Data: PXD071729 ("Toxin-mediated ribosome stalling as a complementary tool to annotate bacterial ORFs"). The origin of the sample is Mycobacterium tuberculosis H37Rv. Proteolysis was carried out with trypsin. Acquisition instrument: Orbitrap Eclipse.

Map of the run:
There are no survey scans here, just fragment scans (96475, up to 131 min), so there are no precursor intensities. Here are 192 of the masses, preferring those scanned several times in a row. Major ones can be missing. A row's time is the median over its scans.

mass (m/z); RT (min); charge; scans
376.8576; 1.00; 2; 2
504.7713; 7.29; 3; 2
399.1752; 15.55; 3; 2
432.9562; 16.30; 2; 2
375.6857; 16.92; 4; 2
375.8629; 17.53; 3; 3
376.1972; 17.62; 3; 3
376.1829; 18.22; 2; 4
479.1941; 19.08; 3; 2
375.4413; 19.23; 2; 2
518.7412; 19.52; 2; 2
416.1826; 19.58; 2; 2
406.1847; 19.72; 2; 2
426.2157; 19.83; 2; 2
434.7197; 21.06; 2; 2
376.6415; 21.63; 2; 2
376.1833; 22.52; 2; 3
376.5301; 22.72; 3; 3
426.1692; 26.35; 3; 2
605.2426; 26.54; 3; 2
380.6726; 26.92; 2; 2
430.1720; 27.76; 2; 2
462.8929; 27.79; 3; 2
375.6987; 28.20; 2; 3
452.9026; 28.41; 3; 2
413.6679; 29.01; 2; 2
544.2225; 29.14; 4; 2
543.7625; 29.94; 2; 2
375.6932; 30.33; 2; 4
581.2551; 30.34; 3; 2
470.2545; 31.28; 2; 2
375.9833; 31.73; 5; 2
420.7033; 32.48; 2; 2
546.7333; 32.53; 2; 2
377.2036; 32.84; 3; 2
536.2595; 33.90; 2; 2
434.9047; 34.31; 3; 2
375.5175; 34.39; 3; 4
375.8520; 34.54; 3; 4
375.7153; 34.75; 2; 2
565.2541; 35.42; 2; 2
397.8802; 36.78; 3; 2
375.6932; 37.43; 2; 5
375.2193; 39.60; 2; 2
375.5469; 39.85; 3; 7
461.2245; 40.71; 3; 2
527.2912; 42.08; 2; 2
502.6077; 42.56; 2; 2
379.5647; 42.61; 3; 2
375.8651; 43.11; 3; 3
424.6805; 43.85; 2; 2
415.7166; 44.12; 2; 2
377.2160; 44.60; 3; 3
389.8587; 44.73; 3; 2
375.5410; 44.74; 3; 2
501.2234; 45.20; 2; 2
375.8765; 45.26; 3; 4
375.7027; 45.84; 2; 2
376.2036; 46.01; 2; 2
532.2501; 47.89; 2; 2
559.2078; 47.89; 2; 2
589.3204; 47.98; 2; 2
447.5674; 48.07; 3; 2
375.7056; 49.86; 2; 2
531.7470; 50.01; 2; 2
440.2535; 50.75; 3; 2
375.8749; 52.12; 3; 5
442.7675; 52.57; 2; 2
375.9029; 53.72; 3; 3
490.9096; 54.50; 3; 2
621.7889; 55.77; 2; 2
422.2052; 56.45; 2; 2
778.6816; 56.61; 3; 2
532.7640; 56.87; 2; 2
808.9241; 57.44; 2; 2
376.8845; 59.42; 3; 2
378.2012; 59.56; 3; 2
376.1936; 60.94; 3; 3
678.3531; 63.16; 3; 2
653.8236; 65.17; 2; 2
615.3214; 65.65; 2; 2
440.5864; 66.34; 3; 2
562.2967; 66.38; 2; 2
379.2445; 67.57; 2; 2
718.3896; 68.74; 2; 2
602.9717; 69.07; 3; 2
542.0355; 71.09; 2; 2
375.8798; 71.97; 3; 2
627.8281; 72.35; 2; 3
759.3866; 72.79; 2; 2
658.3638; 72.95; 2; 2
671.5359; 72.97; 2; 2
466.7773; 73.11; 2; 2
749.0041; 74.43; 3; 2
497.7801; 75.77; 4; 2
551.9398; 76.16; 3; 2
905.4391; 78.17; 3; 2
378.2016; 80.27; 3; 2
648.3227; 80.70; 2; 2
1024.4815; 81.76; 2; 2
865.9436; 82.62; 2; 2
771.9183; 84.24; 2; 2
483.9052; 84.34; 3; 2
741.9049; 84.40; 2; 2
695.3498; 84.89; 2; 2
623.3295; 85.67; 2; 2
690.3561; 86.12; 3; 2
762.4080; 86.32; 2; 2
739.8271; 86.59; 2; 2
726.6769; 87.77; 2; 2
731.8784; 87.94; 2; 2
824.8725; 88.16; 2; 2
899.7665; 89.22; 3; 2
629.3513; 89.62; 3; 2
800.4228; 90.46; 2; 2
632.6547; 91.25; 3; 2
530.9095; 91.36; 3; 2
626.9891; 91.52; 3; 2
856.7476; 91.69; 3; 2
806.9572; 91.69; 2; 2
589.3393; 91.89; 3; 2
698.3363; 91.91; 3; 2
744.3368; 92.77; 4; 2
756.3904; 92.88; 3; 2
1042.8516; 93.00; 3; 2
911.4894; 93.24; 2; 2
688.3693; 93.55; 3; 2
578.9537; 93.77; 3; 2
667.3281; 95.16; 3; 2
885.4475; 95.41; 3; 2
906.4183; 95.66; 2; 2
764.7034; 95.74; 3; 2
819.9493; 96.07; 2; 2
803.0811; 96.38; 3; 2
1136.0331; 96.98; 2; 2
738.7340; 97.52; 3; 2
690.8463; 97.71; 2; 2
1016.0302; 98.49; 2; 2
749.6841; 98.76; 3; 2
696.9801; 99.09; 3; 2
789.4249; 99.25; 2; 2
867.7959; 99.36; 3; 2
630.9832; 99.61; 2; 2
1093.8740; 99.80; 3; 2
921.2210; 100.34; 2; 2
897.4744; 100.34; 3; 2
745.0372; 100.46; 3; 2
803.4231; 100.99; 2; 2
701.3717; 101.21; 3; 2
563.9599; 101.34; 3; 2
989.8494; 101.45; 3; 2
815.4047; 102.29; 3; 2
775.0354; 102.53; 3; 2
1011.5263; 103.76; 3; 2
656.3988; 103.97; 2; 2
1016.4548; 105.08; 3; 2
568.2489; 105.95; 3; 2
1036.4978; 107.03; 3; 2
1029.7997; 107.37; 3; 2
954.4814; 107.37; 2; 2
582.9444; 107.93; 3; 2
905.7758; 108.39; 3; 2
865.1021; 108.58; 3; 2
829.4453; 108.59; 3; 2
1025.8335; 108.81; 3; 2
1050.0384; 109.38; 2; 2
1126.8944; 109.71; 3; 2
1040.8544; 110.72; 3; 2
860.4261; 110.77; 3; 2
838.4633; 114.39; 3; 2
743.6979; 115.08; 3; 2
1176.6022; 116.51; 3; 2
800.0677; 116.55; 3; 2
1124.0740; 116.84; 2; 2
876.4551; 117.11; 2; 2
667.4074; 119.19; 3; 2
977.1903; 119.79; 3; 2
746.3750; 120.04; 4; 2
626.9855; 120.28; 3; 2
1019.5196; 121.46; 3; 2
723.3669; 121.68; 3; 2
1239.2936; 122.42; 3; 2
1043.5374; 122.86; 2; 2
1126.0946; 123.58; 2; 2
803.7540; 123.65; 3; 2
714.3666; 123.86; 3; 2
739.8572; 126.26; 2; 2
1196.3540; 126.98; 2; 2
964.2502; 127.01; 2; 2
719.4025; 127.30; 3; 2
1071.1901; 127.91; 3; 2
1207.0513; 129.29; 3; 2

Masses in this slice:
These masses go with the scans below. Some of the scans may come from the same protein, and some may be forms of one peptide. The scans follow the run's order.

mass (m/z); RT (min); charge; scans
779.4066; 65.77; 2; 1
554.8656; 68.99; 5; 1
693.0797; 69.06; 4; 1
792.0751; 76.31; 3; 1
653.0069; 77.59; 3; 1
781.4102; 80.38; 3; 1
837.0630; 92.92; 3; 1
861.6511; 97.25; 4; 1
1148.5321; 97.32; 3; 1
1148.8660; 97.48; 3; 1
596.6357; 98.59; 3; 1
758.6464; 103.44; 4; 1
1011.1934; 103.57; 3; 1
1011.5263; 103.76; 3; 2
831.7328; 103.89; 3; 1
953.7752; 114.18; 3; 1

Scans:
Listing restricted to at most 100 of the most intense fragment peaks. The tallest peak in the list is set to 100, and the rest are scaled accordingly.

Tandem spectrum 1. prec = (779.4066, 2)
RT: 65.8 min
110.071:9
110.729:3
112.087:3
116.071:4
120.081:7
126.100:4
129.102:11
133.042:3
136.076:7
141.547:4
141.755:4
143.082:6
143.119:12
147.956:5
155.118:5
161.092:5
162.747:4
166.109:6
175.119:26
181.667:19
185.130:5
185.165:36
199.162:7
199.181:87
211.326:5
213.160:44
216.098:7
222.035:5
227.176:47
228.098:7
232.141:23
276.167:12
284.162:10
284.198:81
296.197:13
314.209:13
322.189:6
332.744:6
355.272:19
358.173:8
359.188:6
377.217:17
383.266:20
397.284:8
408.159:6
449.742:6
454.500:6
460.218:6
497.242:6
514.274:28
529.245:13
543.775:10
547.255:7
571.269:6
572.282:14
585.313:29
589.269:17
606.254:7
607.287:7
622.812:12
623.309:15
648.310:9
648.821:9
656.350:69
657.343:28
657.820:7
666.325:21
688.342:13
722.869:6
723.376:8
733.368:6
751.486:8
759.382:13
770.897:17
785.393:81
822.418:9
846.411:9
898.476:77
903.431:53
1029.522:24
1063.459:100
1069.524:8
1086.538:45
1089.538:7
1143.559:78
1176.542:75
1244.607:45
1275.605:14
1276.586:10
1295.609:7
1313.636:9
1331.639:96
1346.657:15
Fragment annotation: 175.119 [y1 +R], 276.167 [y2 +T], 377.217 [y3 +T], 514.274 [y4 +H], 585.313 [y5 +A], 656.350 [y6 +A], 785.393 [y7 +E], 898.476 [y8 +L], 449.742 [y8^2], 1029.522 [y9 +M], 1086.538 [y10 +G], 543.775 [y10^2], 1143.559 [y11 +G], 572.282 [y11^2], 1244.607 [y12 +T], 622.812 [y12^2], 1331.639 [y13 +S], 666.325 [y13^2], 722.869 [y14^2 +L], 227.176 [b2 +IL], 314.209 [b3 +S], 497.242 [y4-17], 1313.636 [y13-18], 296.197 [b3-18], 199.181 [a2], 770.897 [parent-17^2], 143.082 [internal-AA], 216.098 [internal-TGG], 110.071 [H immonium], 112.087 [R-17 immonium], 623.309 [y12^2 13C], 723.376 [y14^2 13C]
Leading candidate: ILSTGGMLEAAHTTR
Match confidence: 0.99
Competing matches: n/a
Source protein: Quinolinate synthase (nadA, P9WJK1)
Further peaks fit a co-eluting peptide: VLAVIC[+57.0215]GSAVNQDGR, charge 2, m/z 779.90; its peaks: 213.160 [b2], 232.141 [y2], 284.198 [b3], 383.266 [b4], 589.269 [y5], 688.342 [y6], 759.382 [y7], 846.411 [y8], 903.431 [y9], 1063.459 [y10], 1176.542 [y11], 1346.657 [y13]

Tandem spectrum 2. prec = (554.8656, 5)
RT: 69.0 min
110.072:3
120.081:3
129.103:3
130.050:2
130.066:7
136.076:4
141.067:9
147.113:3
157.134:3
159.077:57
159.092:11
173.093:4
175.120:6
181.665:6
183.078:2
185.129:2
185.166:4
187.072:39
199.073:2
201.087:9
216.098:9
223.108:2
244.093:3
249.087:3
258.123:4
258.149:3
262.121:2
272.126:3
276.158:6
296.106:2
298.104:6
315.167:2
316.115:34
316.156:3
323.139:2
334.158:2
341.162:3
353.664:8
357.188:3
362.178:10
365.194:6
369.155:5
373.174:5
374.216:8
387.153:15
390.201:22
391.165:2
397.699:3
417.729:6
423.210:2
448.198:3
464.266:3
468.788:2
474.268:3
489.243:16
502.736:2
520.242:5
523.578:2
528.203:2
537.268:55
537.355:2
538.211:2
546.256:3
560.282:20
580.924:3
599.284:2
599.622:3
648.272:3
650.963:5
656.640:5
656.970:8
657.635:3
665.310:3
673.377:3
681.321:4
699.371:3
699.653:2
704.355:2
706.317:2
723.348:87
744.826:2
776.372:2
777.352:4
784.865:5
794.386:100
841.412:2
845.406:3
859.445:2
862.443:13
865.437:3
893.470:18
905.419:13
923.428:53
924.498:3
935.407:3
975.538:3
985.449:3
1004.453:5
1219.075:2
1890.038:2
Fragment annotation: 175.120 [y1 +R], 374.216 [y3 +QA], 489.243 [y4 +D], 560.282 [y5 +A], 365.194 [b3 +NLH], 464.266 [b4 +V], 784.865 [b14^2], 523.578 [b14^3], 841.412 [b15^2 +I], 599.284 [b16^3 +N], 656.640 [b18^3 +GD], 699.653 [b19^3 +E], 357.188 [y3-17], 923.428 [y17-17^2], 704.355 [b6-17], 110.072 [H immonium], 159.092 [W immonium], 599.622 [b16^3 13C], 656.970 [b18^3 13C]
Leading candidate: NLHVWAGEC[+57.0215]HVHAGINGDELADQAR picked at isotope +1
Match confidence: 0.90
Competing matches: n/a
Source protein: Quinolinate synthase (nadA, P9WJK1)

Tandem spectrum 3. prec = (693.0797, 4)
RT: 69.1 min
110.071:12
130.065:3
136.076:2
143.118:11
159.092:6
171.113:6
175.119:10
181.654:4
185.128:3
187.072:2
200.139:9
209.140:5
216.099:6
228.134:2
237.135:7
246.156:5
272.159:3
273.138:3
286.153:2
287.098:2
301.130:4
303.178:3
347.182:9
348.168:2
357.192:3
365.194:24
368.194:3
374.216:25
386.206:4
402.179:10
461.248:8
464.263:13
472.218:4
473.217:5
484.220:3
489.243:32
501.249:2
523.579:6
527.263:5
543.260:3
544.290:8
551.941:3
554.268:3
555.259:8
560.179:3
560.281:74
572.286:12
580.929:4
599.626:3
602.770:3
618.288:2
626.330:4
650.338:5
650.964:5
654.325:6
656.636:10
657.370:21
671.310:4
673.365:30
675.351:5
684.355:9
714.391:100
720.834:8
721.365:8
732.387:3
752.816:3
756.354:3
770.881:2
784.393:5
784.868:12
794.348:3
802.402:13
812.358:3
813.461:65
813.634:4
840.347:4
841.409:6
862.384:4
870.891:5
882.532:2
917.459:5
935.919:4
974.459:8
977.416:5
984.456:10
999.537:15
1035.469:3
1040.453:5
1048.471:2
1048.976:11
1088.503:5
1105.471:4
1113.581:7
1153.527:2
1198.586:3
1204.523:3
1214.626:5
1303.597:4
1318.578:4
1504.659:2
Fragment annotation: 175.119 [y1 +R], 246.156 [y2 +A], 374.216 [y3 +Q], 489.243 [y4 +D], 560.281 [y5 +A], 673.365 [y6 +L], 802.402 [y7 +E], 974.459 [y9 +GD], 1088.503 [y10 +N], 1153.527 [y21^2], 228.134 [b2 +NL], 365.194 [b3 +H], 464.263 [b4 +V], 650.338 [b5 +W], 1204.523 [b10], 602.770 [b10^2], 402.179 [b10^3], 1303.597 [b11 +V], 720.834 [b12^2 +H], 756.354 [b13^2 +A], 784.868 [b14^2 +G], 523.579 [b14^3], 841.409 [b15^2 +I], 618.288 [b17^3 +NG], 984.456 [b18^2 +D], 656.636 [b18^3], 1048.976 [b19^2 +E], 357.192 [y3-17], 472.218 [y4-17], 543.260 [y5-17], 784.393 [y7-18], 347.182 [b3-18], 348.168 [b3-17], 1040.453 [b19-17^2], 200.139 [a2], 185.128 [internal-LA], 187.072 [internal-GE], 209.140 [internal-HV-28], 237.135 [internal-HV], 287.098 [internal-NGD], 110.071 [H immonium], 159.092 [W immonium]
Leading candidate: NLHVWAGEC[+57.0215]HVHAGINGDELADQAR
Match confidence: 0.99
Competing matches: n/a
Source protein: Quinolinate synthase (nadA, P9WJK1)
Further peaks fit a co-eluting peptide: AVTNWVGPVGTGAR, charge 2, m/z 692.87; its peaks: 171.113 [b2], 272.159 [b3], 303.178 [y3], 386.206 [b4], 461.248 [y5], 572.286 [b5], 657.370 [y7], 714.391 [y8], 813.461 [y9], 999.537 [y10], 1113.581 [y11], 1214.626 [y12]

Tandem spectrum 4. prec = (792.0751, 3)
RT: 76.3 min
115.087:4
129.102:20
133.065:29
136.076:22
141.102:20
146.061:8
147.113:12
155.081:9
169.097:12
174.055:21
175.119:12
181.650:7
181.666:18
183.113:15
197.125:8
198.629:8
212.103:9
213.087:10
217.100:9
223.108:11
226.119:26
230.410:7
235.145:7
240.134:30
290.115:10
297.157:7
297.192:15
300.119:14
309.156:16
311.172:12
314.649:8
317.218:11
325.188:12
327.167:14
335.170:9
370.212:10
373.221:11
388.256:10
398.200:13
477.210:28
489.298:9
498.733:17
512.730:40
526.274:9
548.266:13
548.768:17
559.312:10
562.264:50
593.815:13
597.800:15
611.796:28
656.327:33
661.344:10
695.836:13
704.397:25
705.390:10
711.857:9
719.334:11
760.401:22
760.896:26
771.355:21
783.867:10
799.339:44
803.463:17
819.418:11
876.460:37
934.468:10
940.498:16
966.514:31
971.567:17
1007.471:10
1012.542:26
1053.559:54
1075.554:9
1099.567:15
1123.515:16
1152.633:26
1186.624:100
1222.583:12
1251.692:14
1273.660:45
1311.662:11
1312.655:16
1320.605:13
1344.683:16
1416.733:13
Fragment annotation: 147.113 [y1 +K], 317.218 [y3 +AV], 388.256 [y4 +A], 489.298 [y5 +T], 704.397 [y7 +NT], 803.463 [y8 +V], 966.514 [y9 +Y], 1053.559 [y10 +S], 1152.633 [y11 +V], 1251.692 [y12 +V], 290.115 [b2 +AW[+31.9898]], 799.339 [b6], 477.210 [b8^2 +PG], 512.730 [b9^2 +A], 1123.515 [b10 +V], 562.264 [b10^2], 1222.583 [b11 +V], 611.796 [b11^2], 129.102 [y1-18], 695.836 [b13-18^2], 934.468 [b17-18^2], 226.119 [internal-PGA], 325.188 [internal-PGAV], 136.076 [Y immonium]
Leading candidate: AW[+31.9898]KDEHPGAVVVSYVNTTAAVK
Match confidence: 0.85
Competing matches: n/a
Source protein: Quinolinate synthase (nadA, P9WJK1)

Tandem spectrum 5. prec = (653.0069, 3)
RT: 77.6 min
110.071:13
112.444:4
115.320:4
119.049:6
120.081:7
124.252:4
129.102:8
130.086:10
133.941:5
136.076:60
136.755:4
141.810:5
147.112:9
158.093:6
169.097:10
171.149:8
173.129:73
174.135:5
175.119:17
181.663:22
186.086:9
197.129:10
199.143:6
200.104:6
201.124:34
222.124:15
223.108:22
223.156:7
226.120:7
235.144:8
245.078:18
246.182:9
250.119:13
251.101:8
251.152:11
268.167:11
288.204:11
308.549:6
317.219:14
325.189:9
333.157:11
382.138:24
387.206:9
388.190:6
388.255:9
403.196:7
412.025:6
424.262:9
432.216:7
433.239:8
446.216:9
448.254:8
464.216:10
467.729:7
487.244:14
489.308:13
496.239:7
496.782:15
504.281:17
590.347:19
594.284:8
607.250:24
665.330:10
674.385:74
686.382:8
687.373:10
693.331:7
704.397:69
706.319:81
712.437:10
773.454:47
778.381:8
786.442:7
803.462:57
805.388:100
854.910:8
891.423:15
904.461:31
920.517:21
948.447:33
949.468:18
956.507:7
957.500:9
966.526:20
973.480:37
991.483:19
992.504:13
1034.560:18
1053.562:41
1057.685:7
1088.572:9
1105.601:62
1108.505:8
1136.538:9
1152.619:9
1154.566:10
Against scan 4, this peptide measures about 417.20 Da lighter. Recurring here: that scan's y3, y4, y5, y7, y8, y9, y10 and y11. Shifted by that mass, divided by the ion's charge: that scan's b6 to 382.138 (b3 here), b10 to 706.319 (b7 here), b11 to 805.388 (b8 here), b11^2 to 403.196 (b8^2 here).
Fragment annotation: 147.112 [y1 +K], 246.182 [y2 +V], 317.219 [y3 +A], 388.255 [y4 +A], 489.308 [y5 +T], 590.347 [y6 +T], 704.397 [y7 +N], 803.462 [y8 +V], 966.526 [y9 +Y], 1053.562 [y10 +S], 1152.619 [y11 +V], 245.078 [b2 +DE], 382.138 [b3 +H], 607.250 [b6 +PGA], 706.319 [b7 +V], 805.388 [b8 +V], 403.196 [b8^2], 904.461 [b9 +V], 991.483 [b10 +S], 496.239 [b10^2], 1154.566 [b11 +Y], 129.102 [y1-18], 130.086 [y1-17], 686.382 [y7-18], 687.373 [y7-17], 786.442 [y8-17], 973.480 [b10-18], 487.244 [b10-18^2], 1136.538 [b11-18], 171.149 [internal-VV-28], 199.143 [internal-VV], 223.108 [internal-SY-28], 226.120 [internal-PGA], 251.101 [internal-SY], 325.189 [internal-PGAV], 464.216 [internal-SYVN], 110.071 [H immonium], 136.076 [Y immonium]
Leading candidate: DEHPGAVVVSYVNTTAAVK
Match confidence: 0.99
Competing matches: n/a
Source protein: Quinolinate synthase (nadA, P9WJK1)
Further peaks fit a co-eluting peptide: TVANFVGLAQGTK, charge 2, m/z 653.36; its peaks: 201.124 [b2], 504.281 [y5], 674.385 [y7], 773.454 [y8], 920.517 [y9], 1034.560 [y10], 1105.601 [y11]

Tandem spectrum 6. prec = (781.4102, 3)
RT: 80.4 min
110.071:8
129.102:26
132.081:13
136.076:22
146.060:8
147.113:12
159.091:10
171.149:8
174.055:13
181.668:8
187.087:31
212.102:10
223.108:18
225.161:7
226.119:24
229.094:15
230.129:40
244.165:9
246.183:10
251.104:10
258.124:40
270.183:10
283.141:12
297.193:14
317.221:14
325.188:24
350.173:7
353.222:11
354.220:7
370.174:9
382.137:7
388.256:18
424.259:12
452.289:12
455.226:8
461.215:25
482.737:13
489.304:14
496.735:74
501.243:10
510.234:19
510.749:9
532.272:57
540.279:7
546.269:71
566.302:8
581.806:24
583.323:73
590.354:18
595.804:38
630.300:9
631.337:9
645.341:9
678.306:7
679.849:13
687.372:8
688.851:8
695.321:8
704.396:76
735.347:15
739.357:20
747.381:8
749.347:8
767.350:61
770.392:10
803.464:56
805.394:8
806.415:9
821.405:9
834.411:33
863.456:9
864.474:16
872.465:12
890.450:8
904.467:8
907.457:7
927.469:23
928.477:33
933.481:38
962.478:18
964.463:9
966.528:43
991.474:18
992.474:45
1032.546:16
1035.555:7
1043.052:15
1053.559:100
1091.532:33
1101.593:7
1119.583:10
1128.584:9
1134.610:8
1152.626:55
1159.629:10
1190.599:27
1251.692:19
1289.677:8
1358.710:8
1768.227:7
Against scan 4, the neutral mass is about 31.99 Da lighter. Shared peaks include that scan's y4, y5, y7, y8, y9, y10, y11 and y12. Shifted by that mass, divided by the ion's charge: scan 4's b2 to 258.124, b6 to 767.350, b8^2 to 461.215, b9^2 to 496.735, b10 to 1091.532.
Fragment annotation: 147.113 [y1 +K], 246.183 [y2 +V], 317.221 [y3 +A], 388.256 [y4 +A], 489.304 [y5 +T], 590.354 [y6 +T], 704.396 [y7 +N], 803.464 [y8 +V], 966.528 [y9 +Y], 1053.559 [y10 +S], 1152.626 [y11 +V], 1251.692 [y12 +V], 1043.052 [y20^2], 258.124 [b2 +AW], 501.243 [b4 +KD], 767.350 [b6 +EH], 461.215 [b8^2 +PG], 992.474 [b9 +A], 496.735 [b9^2], 1091.532 [b10 +V], 546.269 [b10^2], 1190.599 [b11 +V], 595.804 [b11^2], 1289.677 [b12 +V], 645.341 [b12^2], 688.851 [b13^2 +S], 770.392 [b14^2 +Y], 927.469 [b17^2 +VNT], 129.102 [y1-18], 687.372 [y7-17], 1035.555 [y10-18], 1134.610 [y11-18], 749.347 [b6-18], 679.849 [b13-18^2], 230.129 [a2], 739.357 [a6], 964.463 [a9], 223.108 [internal-SY-28], 226.119 [internal-PGA], 251.104 [internal-SY], 270.183 [internal-AVV], 325.188 [internal-PGAV], 350.173 [internal-VSY], 382.137 [internal-DEH], 424.259 [internal-PGAVV], 510.234 [internal-KDEH], 110.071 [H immonium], 136.076 [Y immonium], 159.091 [W immonium]
Leading candidate: AWKDEHPGAVVVSYVNTTAAVK
Match confidence: 0.99
Competing matches: n/a
Source protein: Quinolinate synthase (nadA, P9WJK1)

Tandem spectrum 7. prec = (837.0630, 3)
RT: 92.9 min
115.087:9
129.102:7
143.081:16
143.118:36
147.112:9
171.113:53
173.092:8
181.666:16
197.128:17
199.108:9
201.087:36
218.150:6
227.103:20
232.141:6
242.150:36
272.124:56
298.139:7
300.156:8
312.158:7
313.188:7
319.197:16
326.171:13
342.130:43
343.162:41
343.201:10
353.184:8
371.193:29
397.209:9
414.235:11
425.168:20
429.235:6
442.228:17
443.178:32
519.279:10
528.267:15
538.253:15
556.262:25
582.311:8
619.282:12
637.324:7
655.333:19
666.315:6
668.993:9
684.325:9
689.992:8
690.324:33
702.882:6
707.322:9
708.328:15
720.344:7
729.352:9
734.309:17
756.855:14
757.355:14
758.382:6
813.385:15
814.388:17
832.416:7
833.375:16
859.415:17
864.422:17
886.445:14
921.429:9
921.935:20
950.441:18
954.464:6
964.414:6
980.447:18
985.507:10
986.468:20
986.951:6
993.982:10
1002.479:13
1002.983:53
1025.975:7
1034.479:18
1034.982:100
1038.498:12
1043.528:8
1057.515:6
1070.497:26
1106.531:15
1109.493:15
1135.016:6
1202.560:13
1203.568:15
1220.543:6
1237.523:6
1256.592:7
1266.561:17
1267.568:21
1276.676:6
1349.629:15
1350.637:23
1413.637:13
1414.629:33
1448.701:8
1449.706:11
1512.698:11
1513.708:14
Fragment annotation: 147.112 [y1 +K], 218.150 [y2 +A], 319.197 [y3 +T], 519.279 [y5 +AE], 666.315 [y6 +M[+15.9949]], 813.385 [y7 +F], 950.441 [y8 +H], 1106.531 [y10 +GV], 1266.561 [y11 +C[+57.0215]], 1413.637 [y12 +F], 707.322 [y12^2], 1512.698 [y13 +V], 756.855 [y13^2], 921.429 [y16^2 +DTI], 1034.479 [y18^2 +PE], 171.113 [b2 +VA], 242.150 [b3 +A], 371.193 [b4 +E], 442.228 [b5 +A], 129.102 [y1-18], 886.445 [y8-64], 985.507 [y9-64], 1202.560 [y11-64], 1349.629 [y12-64], 1448.701 [y13-64], 1002.479 [y18-64^2], 1025.975 [y18-17^2], 353.184 [b4-18], 986.951 [b18-18^2], 143.118 [a2], 414.235 [a5], 272.124 [internal-AAE], 298.139 [internal-EAP], 342.130 [internal-PED], 343.162 [internal-AAEA], 429.235 [internal-DTIV], 443.178 [internal-PEDT], 556.262 [internal-PEDTI], 655.333 [internal-PEDTIV], 757.355 [y13^2 13C], 1203.568 [y11-64 13C], 1267.568 [y11 13C], 1350.637 [y12-64 13C], 1449.706 [y13-64 13C], 1513.708 [y13 13C]
Leading candidate: VAAEAPEDTIVFC[+57.0215]GVHFM[+15.9949]AETAK
Match confidence: 0.99
Competing matches: n/a
Source protein: Quinolinate synthase (nadA, P9WJK1)

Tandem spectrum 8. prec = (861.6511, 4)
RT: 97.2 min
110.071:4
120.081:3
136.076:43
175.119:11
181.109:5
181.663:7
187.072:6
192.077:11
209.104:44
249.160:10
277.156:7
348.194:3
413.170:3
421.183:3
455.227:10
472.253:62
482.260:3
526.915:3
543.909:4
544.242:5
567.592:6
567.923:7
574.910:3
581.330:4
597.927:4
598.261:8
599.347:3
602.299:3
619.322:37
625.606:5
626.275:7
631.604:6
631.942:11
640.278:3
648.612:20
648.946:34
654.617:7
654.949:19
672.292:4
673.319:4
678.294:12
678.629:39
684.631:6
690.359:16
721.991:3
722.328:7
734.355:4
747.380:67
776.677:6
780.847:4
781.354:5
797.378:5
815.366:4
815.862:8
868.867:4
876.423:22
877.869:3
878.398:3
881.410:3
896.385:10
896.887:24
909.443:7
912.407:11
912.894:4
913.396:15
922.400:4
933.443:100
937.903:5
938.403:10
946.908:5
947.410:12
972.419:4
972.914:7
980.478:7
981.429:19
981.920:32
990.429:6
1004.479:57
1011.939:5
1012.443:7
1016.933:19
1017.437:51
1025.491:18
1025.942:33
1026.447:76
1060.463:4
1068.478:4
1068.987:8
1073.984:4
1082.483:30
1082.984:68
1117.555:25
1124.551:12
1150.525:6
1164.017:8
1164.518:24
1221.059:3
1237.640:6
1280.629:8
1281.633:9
Fragment annotation: 175.119 [y1 +R], 472.253 [y4 +PAE], 619.322 [y5 +F], 690.359 [y6 +A], 747.380 [y7 +G], 876.423 [y8 +E], 933.443 [y9 +G], 1004.479 [y10 +A], 1280.629 [y12 +YL], 209.104 [b2 +AH], 421.183 [b4 +PD], 734.355 [b7 +AEL], 881.410 [b8 +F], 980.478 [b9 +V], 1117.555 [b10 +H], 780.847 [b14^2], 896.385 [b16^2 +C[+57.0215]A], 597.927 [b16^3], 946.908 [b17^2 +T], 631.604 [b17^3], 990.429 [b18^2 +S], 1025.942 [b19^2 +A], 1082.483 [b20^2 +L], 721.991 [b20^3], 1164.017 [b21^2 +Y], 455.227 [y4-17], 602.299 [y5-17], 937.903 [b17-18^2], 981.429 [b18-18^2], 1016.933 [b19-18^2], 181.109 [a2], 187.072 [internal-DA], 249.160 [internal-LY-28], 277.156 [internal-LY], 348.194 [internal-ALY], 413.170 [internal-PDAE], 673.319 [internal-PDAELF], 110.071 [H immonium], 120.081 [F immonium], 136.076 [Y immonium], 598.261 [b16^3 13C], 631.942 [b17^3 13C], 722.328 [b20^3 13C], 781.354 [b14^2 13C], 938.403 [b17-18^2 13C], 1026.447 [b19^2 13C], 1082.984 [b20^2 13C], 1281.633 [y12 13C]
Leading candidate: AHPDAELFVHPEC[+57.0215]GC[+57.0215]ATSALYLAGEGAFPAER
Match confidence: 0.99
Competing matches: n/a
Source protein: Quinolinate synthase (nadA, P9WJK1)

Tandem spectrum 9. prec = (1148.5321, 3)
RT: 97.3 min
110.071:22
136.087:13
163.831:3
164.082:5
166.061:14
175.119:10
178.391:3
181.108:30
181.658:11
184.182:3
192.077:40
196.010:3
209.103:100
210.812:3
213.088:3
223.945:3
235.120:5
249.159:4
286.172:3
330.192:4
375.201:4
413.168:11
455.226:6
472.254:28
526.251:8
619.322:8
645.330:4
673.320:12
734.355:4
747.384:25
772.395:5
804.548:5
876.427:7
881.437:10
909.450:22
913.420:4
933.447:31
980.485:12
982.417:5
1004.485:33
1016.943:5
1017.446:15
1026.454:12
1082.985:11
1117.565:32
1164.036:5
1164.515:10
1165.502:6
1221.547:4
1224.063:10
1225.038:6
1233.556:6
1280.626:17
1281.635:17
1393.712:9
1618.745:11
Same neutral mass as scan 8, in a different charge state and at about the same time. Shared peaks include that scan's y1, y4, y5, y7, y8, y9, y10 and y12.
Fragment annotation: 175.119 [y1 +R], 375.201 [y3 +AE], 472.254 [y4 +P], 619.322 [y5 +F], 747.384 [y7 +GA], 876.427 [y8 +E], 933.447 [y9 +G], 1004.485 [y10 +A], 1117.565 [y11 +L], 1280.626 [y12 +Y], 1393.712 [y13 +L], 209.103 [b2 +AH], 734.355 [b7], 980.485 [b9 +FV], 1164.036 [b21^2], 455.226 [y4-17], 673.320 [y6-17], 1224.063 [y23-17^2], 1016.943 [b19-18^2], 181.108 [a2], 213.088 [internal-PD], 235.120 [internal-HP], 413.168 [internal-PDAE], 526.251 [internal-PDAEL], 110.071 [H immonium], 1281.635 [y12 13C]
Leading candidate: AHPDAELFVHPEC[+57.0215]GC[+57.0215]ATSALYLAGEGAFPAER
Match confidence: 0.90
Competing matches: n/a
Source protein: Quinolinate synthase (nadA, P9WJK1)

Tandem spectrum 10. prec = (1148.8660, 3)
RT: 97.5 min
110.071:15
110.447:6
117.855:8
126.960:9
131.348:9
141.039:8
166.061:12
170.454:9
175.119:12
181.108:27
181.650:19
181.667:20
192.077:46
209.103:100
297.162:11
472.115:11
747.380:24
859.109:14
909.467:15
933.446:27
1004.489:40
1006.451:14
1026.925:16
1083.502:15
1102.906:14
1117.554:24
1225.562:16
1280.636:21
Fragment annotation: 175.119 [y1 +R], 747.380 [y7], 933.446 [y9 +GE], 1004.489 [y10 +A], 1280.636 [y12 +YL], 209.103 [b2 +AH], 1117.554 [b10], 181.108 [a2], 110.071 [H immonium]
Leading candidate: AHPDAELFVHPEC[+57.0215]GC[+57.0215]ATSALYLAGEGAFPAER picked at isotope +1
Match confidence: 0.60
Competing matches: n/a
Source protein: Quinolinate synthase (nadA, P9WJK1), if the peptide is right

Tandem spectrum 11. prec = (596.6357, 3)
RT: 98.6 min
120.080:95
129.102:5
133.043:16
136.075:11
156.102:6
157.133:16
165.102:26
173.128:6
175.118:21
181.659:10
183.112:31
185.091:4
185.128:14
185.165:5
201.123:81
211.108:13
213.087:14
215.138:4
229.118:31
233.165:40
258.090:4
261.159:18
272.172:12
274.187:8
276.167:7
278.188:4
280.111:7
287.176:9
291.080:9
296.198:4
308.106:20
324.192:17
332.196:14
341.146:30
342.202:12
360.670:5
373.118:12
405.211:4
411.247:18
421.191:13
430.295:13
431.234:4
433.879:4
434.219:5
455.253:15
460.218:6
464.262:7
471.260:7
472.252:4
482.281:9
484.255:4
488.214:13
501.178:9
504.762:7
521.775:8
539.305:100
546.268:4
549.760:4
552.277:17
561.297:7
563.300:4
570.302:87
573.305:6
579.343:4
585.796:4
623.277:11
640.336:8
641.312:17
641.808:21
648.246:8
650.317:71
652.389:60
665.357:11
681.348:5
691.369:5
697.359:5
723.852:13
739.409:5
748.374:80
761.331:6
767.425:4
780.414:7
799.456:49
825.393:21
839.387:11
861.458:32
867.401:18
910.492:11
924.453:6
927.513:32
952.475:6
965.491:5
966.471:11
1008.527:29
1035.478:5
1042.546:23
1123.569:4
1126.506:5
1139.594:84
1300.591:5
Fragment annotation: 175.118 [y1 +R], 274.187 [y2 +V], 411.247 [y3 +H], 482.281 [y4 +A], 539.305 [y5 +G], 652.389 [y6 +L], 799.456 [y7 +F], 927.513 [y8 +Q], 464.262 [y8^2], 1042.546 [y9 +D], 521.775 [y9^2], 1139.594 [y10 +P], 570.302 [y10^2], 650.317 [y11^2 +C[+57.0215]], 723.852 [y12^2 +F], 229.118 [b2 +EV], 342.202 [b3 +L], 910.492 [y8-17], 561.297 [y10-18^2], 641.312 [y11-18^2], 641.808 [y11-17^2], 211.108 [b2-18], 324.192 [b3-18], 471.260 [b4-18], 201.123 [a2], 185.091 [internal-PD-28], 213.087 [internal-PD], 233.165 [internal-LF-28], 258.090 [internal-C[+57.0215]P], 261.159 [internal-LF], 280.111 [internal-FC[+57.0215]-28], 308.106 [internal-FC[+57.0215]], 341.146 [internal-PDQ], 373.118 [internal-C[+57.0215]PD], 421.191 [internal-LFC[+57.0215]], 488.214 [internal-PDQF], 501.178 [internal-C[+57.0215]PDQ], 120.080 [F immonium], 133.043 [C(cam) immonium]
Leading candidate: EVLFC[+57.0215]PDQFLGAHVR
Match confidence: 0.99
Competing matches: n/a
Source protein: Quinolinate synthase (nadA, P9WJK1)
Further peaks fit a co-eluting peptide: TRYDSPFVC[+57.0215]IFETR, charge 3, m/z 597.62; its peaks: 276.167 [y2], 405.211 [y3], 552.277 [y4], 623.277 [b5], 665.357 [y5], 825.393 [y6], 867.401 [b7], 966.471 [b8], 1126.506 [b9]

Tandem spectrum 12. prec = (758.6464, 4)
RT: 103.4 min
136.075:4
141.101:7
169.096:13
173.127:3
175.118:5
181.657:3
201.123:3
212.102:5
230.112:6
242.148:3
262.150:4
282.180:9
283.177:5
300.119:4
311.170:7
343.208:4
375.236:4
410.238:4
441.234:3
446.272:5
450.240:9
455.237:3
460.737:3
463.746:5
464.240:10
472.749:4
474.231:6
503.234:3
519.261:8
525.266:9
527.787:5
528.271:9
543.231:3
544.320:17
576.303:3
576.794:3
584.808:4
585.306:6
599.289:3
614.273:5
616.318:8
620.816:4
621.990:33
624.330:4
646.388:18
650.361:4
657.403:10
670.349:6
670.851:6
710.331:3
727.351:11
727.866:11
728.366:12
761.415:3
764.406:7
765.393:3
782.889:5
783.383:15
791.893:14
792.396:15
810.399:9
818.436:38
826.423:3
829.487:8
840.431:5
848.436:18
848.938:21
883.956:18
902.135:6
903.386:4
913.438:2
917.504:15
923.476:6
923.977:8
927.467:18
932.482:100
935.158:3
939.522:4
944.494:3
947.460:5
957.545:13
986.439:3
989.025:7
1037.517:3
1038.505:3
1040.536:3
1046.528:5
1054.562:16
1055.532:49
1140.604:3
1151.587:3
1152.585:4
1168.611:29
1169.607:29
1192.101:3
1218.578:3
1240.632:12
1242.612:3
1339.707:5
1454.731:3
Fragment annotation: 175.118 [y1 +R], 262.150 [y2 +S], 375.236 [y3 +L], 446.272 [y4 +A], 646.388 [y6 +SL], 761.415 [y7 +D], 818.436 [y8 +G], 917.504 [y9 +V], 1054.562 [y10 +H], 527.787 [y10^2], 585.306 [y11^2 +D], 1240.632 [y12 +A], 620.816 [y12^2], 1339.707 [y13 +V], 670.349 [y13^2], 1454.731 [y14 +D], 727.866 [y14^2], 791.893 [y15^2 +Q], 848.436 [y16^2 +I], 883.956 [y17^2 +A], 932.482 [y18^2 +P], 621.990 [y18^3], 989.025 [y19^2 +L], 840.431 [y23^3], 230.112 [b3 +GAT], 650.361 [b7], 764.406 [b8 +N], 927.467 [b9 +Y], 464.240 [b9^2], 1055.532 [b10 +Q], 528.271 [b10^2], 1168.611 [b11 +L], 584.808 [b11^2], 782.889 [y15-18^2], 783.383 [y15-17^2], 923.977 [y18-17^2], 212.102 [b3-18], 311.170 [b4-18], 455.237 [b9-18^2], 1037.517 [b10-18], 1038.505 [b10-17], 519.261 [b10-18^2], 1151.587 [b11-17], 576.303 [b11-17^2], 624.330 [b12-18^2], 923.476 [b18-17^2], 141.101 [internal-PA-28], 169.096 [internal-PA], 173.127 [internal-TV-28], 201.123 [internal-TV], 242.148 [internal-QL], 282.180 [internal-LPA], 410.238 [internal-QLPA], 525.266 [internal-PAIQD], 543.231 [internal-HNYQ], 136.075 [Y immonium], 670.851 [y13^2 13C], 728.366 [y14^2 13C], 792.396 [y15^2 13C], 848.938 [y16^2 13C], 1152.585 [b11-17 13C], 1169.607 [b11 13C]
Leading candidate: GATVLAHNYQLPAIQDVADHVGDSLALSR
Match confidence: 0.99
Competing matches: n/a
Source protein: Quinolinate synthase (nadA, P9WJK1)

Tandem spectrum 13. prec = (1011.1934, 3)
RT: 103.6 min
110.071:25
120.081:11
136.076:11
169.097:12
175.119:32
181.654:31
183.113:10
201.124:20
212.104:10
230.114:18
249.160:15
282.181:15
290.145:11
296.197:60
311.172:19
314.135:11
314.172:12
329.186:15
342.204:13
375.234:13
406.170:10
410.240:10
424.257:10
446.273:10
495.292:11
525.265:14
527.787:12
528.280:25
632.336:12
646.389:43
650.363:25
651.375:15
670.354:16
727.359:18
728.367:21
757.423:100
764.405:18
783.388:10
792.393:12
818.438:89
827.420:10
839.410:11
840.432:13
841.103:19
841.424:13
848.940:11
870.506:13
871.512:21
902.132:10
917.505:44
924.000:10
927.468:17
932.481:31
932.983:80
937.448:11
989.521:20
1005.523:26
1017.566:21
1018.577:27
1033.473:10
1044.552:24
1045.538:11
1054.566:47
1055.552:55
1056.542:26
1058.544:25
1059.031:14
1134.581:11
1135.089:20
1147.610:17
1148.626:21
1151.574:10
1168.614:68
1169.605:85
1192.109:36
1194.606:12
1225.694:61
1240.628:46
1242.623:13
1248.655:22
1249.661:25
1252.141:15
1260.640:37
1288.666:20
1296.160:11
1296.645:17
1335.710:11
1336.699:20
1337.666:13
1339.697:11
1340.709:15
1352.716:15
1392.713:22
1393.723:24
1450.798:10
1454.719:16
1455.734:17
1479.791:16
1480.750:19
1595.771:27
Same neutral mass as scan 12, at another charge and at about the same time. Recurring here: that scan's y9, y10, y10^2, y12, y13, y13^2, y14 and y18^2.
Fragment annotation: 175.119 [y1 +R], 375.234 [y3 +LS], 446.273 [y4 +A], 646.389 [y6 +SL], 818.438 [y8 +GD], 917.505 [y9 +V], 1054.566 [y10 +H], 527.787 [y10^2], 1240.628 [y12 +AD], 1339.697 [y13 +V], 670.354 [y13^2], 1454.719 [y14 +D], 932.481 [y18^2], 1134.581 [y21^2 +YQL], 230.114 [b3 +GAT], 329.186 [b4 +V], 650.363 [b7 +LAH], 764.405 [b8 +N], 927.468 [b9 +Y], 1168.614 [b11 +QL], 1336.699 [b13 +PA], 783.388 [y15-17^2], 212.104 [b3-18], 311.172 [b4-18], 424.257 [b5-18], 495.292 [b6-18], 1005.523 [parent-17^3], 169.097 [internal-PA], 183.113 [internal-TV-18], 201.124 [internal-TV], 282.181 [internal-LPA], 406.170 [internal-NYQ], 410.240 [internal-QLPA], 525.265 [internal-PAIQD], 110.071 [H immonium], 136.076 [Y immonium], 1135.089 [y21^2 13C], 1340.709 [y13 13C], 1455.734 [y14 13C]
Leading candidate: GATVLAHNYQLPAIQDVADHVGDSLALSR
Match confidence: 0.99
Competing matches: n/a
Source protein: Quinolinate synthase (nadA, P9WJK1)

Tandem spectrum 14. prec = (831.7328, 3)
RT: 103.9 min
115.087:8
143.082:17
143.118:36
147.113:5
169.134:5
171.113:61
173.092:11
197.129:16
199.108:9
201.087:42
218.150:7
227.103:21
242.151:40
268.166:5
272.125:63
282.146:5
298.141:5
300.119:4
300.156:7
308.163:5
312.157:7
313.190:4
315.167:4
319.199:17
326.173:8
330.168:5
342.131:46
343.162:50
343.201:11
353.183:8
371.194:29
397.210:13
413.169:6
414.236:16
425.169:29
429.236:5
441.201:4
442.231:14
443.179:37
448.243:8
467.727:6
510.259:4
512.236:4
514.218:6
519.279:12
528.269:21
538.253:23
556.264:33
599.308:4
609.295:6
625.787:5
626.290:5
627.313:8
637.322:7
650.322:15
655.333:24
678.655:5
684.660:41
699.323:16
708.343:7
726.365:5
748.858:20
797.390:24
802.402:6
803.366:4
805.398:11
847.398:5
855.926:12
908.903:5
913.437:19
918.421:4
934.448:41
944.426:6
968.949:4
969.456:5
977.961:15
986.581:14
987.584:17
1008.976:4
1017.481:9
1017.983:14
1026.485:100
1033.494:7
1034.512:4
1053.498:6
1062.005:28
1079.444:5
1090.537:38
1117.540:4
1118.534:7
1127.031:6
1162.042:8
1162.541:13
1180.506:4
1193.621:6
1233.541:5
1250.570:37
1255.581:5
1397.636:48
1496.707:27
Compared with scan 7, this peptide measures about 15.99 Da lighter. The peaks in common include that scan's b2, b3, b4, b5, y1, y2, y3 and y5. Moved by the same mass: scan 7's y6 to 650.322, y7 to 797.390, y8 to 934.448, y10 to 1090.537, y11 to 1250.570.
Fragment annotation: 147.113 [y1 +K], 218.150 [y2 +A], 319.199 [y3 +T], 448.243 [y4 +E], 519.279 [y5 +A], 650.322 [y6 +M], 797.390 [y7 +F], 934.448 [y8 +H], 467.727 [y8^2], 1090.537 [y10 +GV], 1250.570 [y11 +C[+57.0215]], 625.787 [y11^2], 1397.636 [y12 +F], 699.323 [y12^2], 1496.707 [y13 +V], 748.858 [y13^2], 805.398 [y14^2 +I], 855.926 [y15^2 +T], 913.437 [y16^2 +D], 977.961 [y17^2 +E], 1026.485 [y18^2 +P], 1062.005 [y19^2 +A], 1162.042 [y21^2 +AE], 171.113 [b2 +VA], 242.151 [b3 +A], 371.194 [b4 +E], 442.231 [b5 +A], 1233.541 [y11-17], 968.949 [y17-18^2], 1017.481 [y18-18^2], 1053.498 [y19-17^2], 353.183 [b4-18], 143.118 [a2], 343.201 [a4], 414.236 [a5], 115.087 [internal-AA-28], 143.082 [internal-AA], 173.092 [internal-TA], 199.108 [internal-PE-28], 201.087 [internal-AE], 227.103 [internal-PE], 272.125 [internal-AAE], 298.141 [internal-EAP], 312.157 [internal-DTI-18], 330.168 [internal-DTI], 342.131 [internal-PED], 343.162 [internal-AAEA], 413.169 [internal-APED], 429.236 [internal-DTIV], 443.179 [internal-PEDT], 556.264 [internal-PEDTI], 655.333 [internal-PEDTIV], 626.290 [y11^2 13C], 969.456 [y17-18^2 13C], 1017.983 [y18-18^2 13C], 1162.541 [y21^2 13C]
Leading candidate: VAAEAPEDTIVFC[+57.0215]GVHFMAETAK
Match confidence: 0.99
Competing matches: n/a
Source protein: Quinolinate synthase (nadA, P9WJK1)

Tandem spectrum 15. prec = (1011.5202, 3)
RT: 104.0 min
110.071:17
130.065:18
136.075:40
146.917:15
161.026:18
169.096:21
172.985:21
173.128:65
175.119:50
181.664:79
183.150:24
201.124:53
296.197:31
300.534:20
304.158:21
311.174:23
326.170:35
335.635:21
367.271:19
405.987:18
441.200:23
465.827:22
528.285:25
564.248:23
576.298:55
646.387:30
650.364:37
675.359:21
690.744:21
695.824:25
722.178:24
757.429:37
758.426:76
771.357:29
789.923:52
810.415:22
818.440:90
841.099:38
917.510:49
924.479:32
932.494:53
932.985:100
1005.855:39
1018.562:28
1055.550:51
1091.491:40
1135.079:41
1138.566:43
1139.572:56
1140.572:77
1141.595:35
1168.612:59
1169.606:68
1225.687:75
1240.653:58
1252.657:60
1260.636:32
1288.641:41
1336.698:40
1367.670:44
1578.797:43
Compared with scan 13, the neutral mass is about 0.98 Da heavier. The peaks in common include scan 13's b7, b11, b13, y1, y6, y8 and y9. Shifted by that mass, divided by the ion's charge: that scan's y18^2 to 932.985, y21^2 to 1135.079.
Fragment annotation: 175.119 [y1 +R], 646.387 [y6], 818.440 [y8 +GD], 917.510 [y9 +V], 1169.606 [y11 +DH], 932.985 [y18^2], 1135.079 [y21^2 +YQL], 1260.636 [y23^2 +HN], 650.364 [b7], 1168.612 [b11], 1336.698 [b13 +PA], 1578.797 [b15 +IQ[+0.9840]], 789.923 [b15^2], 932.494 [b18^2 +DVA], 311.174 [b4-18], 576.298 [b11-17^2], 1005.855 [parent-17^3], 110.071 [H immonium], 136.075 [Y immonium]
Leading candidate: GATVLAHNYQLPAIQ[+0.9840]DVADHVGDSLALSR
Match confidence: 0.85
Competing matches: n/a
Source protein: Quinolinate synthase (nadA, P9WJK1)

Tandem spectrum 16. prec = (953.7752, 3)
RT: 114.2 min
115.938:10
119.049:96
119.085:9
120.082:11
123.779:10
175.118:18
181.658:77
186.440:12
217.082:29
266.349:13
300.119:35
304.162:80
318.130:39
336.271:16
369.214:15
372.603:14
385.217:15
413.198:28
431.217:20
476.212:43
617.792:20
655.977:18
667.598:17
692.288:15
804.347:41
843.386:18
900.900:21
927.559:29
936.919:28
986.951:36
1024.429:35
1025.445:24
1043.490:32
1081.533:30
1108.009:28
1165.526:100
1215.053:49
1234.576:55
Fragment annotation: 175.118 [y1 +R], 304.162 [y2 +E], 476.212 [y4 +GD], 804.347 [y8], 1024.429 [y10 +GY], 1234.576 [y12 +PL], 617.792 [y12^2], 900.900 [y17^2], 986.951 [y19^2 +TA], 1043.490 [y20^2 +L], 1108.009 [y21^2 +E], 1165.526 [y22^2 +D], 1215.053 [y23^2 +V], 217.082 [b2 +TD], 318.130 [b3 +T], 431.217 [b4 +L], 300.119 [b3-18], 413.198 [b4-18], 369.214 [internal-TPLG]
Leading candidate: TDTLVDELTADITNTPLGYGGVDGDER, carrying a sodium ion in place of a proton (+21.982 Da) at an undetermined site
Match confidence: 0.90
Competing matches: n/a
Source protein: Quinolinate synthase (nadA, P9WJK1)

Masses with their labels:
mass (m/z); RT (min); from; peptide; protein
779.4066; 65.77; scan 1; ILSTGGMLEAAHTTR; nadA
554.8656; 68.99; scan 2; NLHVWAGEC[+57.0215]HVHAGINGDELADQAR picked at isotope +1; nadA
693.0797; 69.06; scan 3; NLHVWAGEC[+57.0215]HVHAGINGDELADQAR; nadA
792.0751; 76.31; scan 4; AW[+31.9898]KDEHPGAVVVSYVNTTAAVK; nadA
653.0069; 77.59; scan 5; DEHPGAVVVSYVNTTAAVK; nadA
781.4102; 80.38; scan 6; AWKDEHPGAVVVSYVNTTAAVK; nadA
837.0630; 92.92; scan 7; VAAEAPEDTIVFC[+57.0215]GVHFM[+15.9949]AETAK; nadA
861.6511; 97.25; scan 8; AHPDAELFVHPEC[+57.0215]GC[+57.0215]ATSALYLAGEGAFPAER; nadA
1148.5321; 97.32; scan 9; AHPDAELFVHPEC[+57.0215]GC[+57.0215]ATSALYLAGEGAFPAER; nadA
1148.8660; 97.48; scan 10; AHPDAELFVHPEC[+57.0215]GC[+57.0215]ATSALYLAGEGAFPAER picked at isotope +1 (uncertain); nadA, if the peptide is right
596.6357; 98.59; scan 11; EVLFC[+57.0215]PDQFLGAHVR; nadA
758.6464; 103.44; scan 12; GATVLAHNYQLPAIQDVADHVGDSLALSR; nadA
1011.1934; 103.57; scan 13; GATVLAHNYQLPAIQDVADHVGDSLALSR; nadA
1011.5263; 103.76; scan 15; GATVLAHNYQLPAIQ[+0.9840]DVADHVGDSLALSR; nadA
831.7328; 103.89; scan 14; VAAEAPEDTIVFC[+57.0215]GVHFMAETAK; nadA
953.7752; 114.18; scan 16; TDTLVDELTADITNTPLGYGGVDGDER with a sodium ion in place of a proton (+21.982 Da); the site is not settled; nadA

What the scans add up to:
- Scans 1, 2, 3, 4, 5, 6, 7, 8, 9, 11, 12, 13, 14, 15 and 16: 9 peptides of Quinolinate synthase (nadA, P9WJK1). These scans cover residues 7-33, 46-97, 127-148, 172-186, 193-249 and 252-266 of its 349 residues. Scan 10 may belong here too.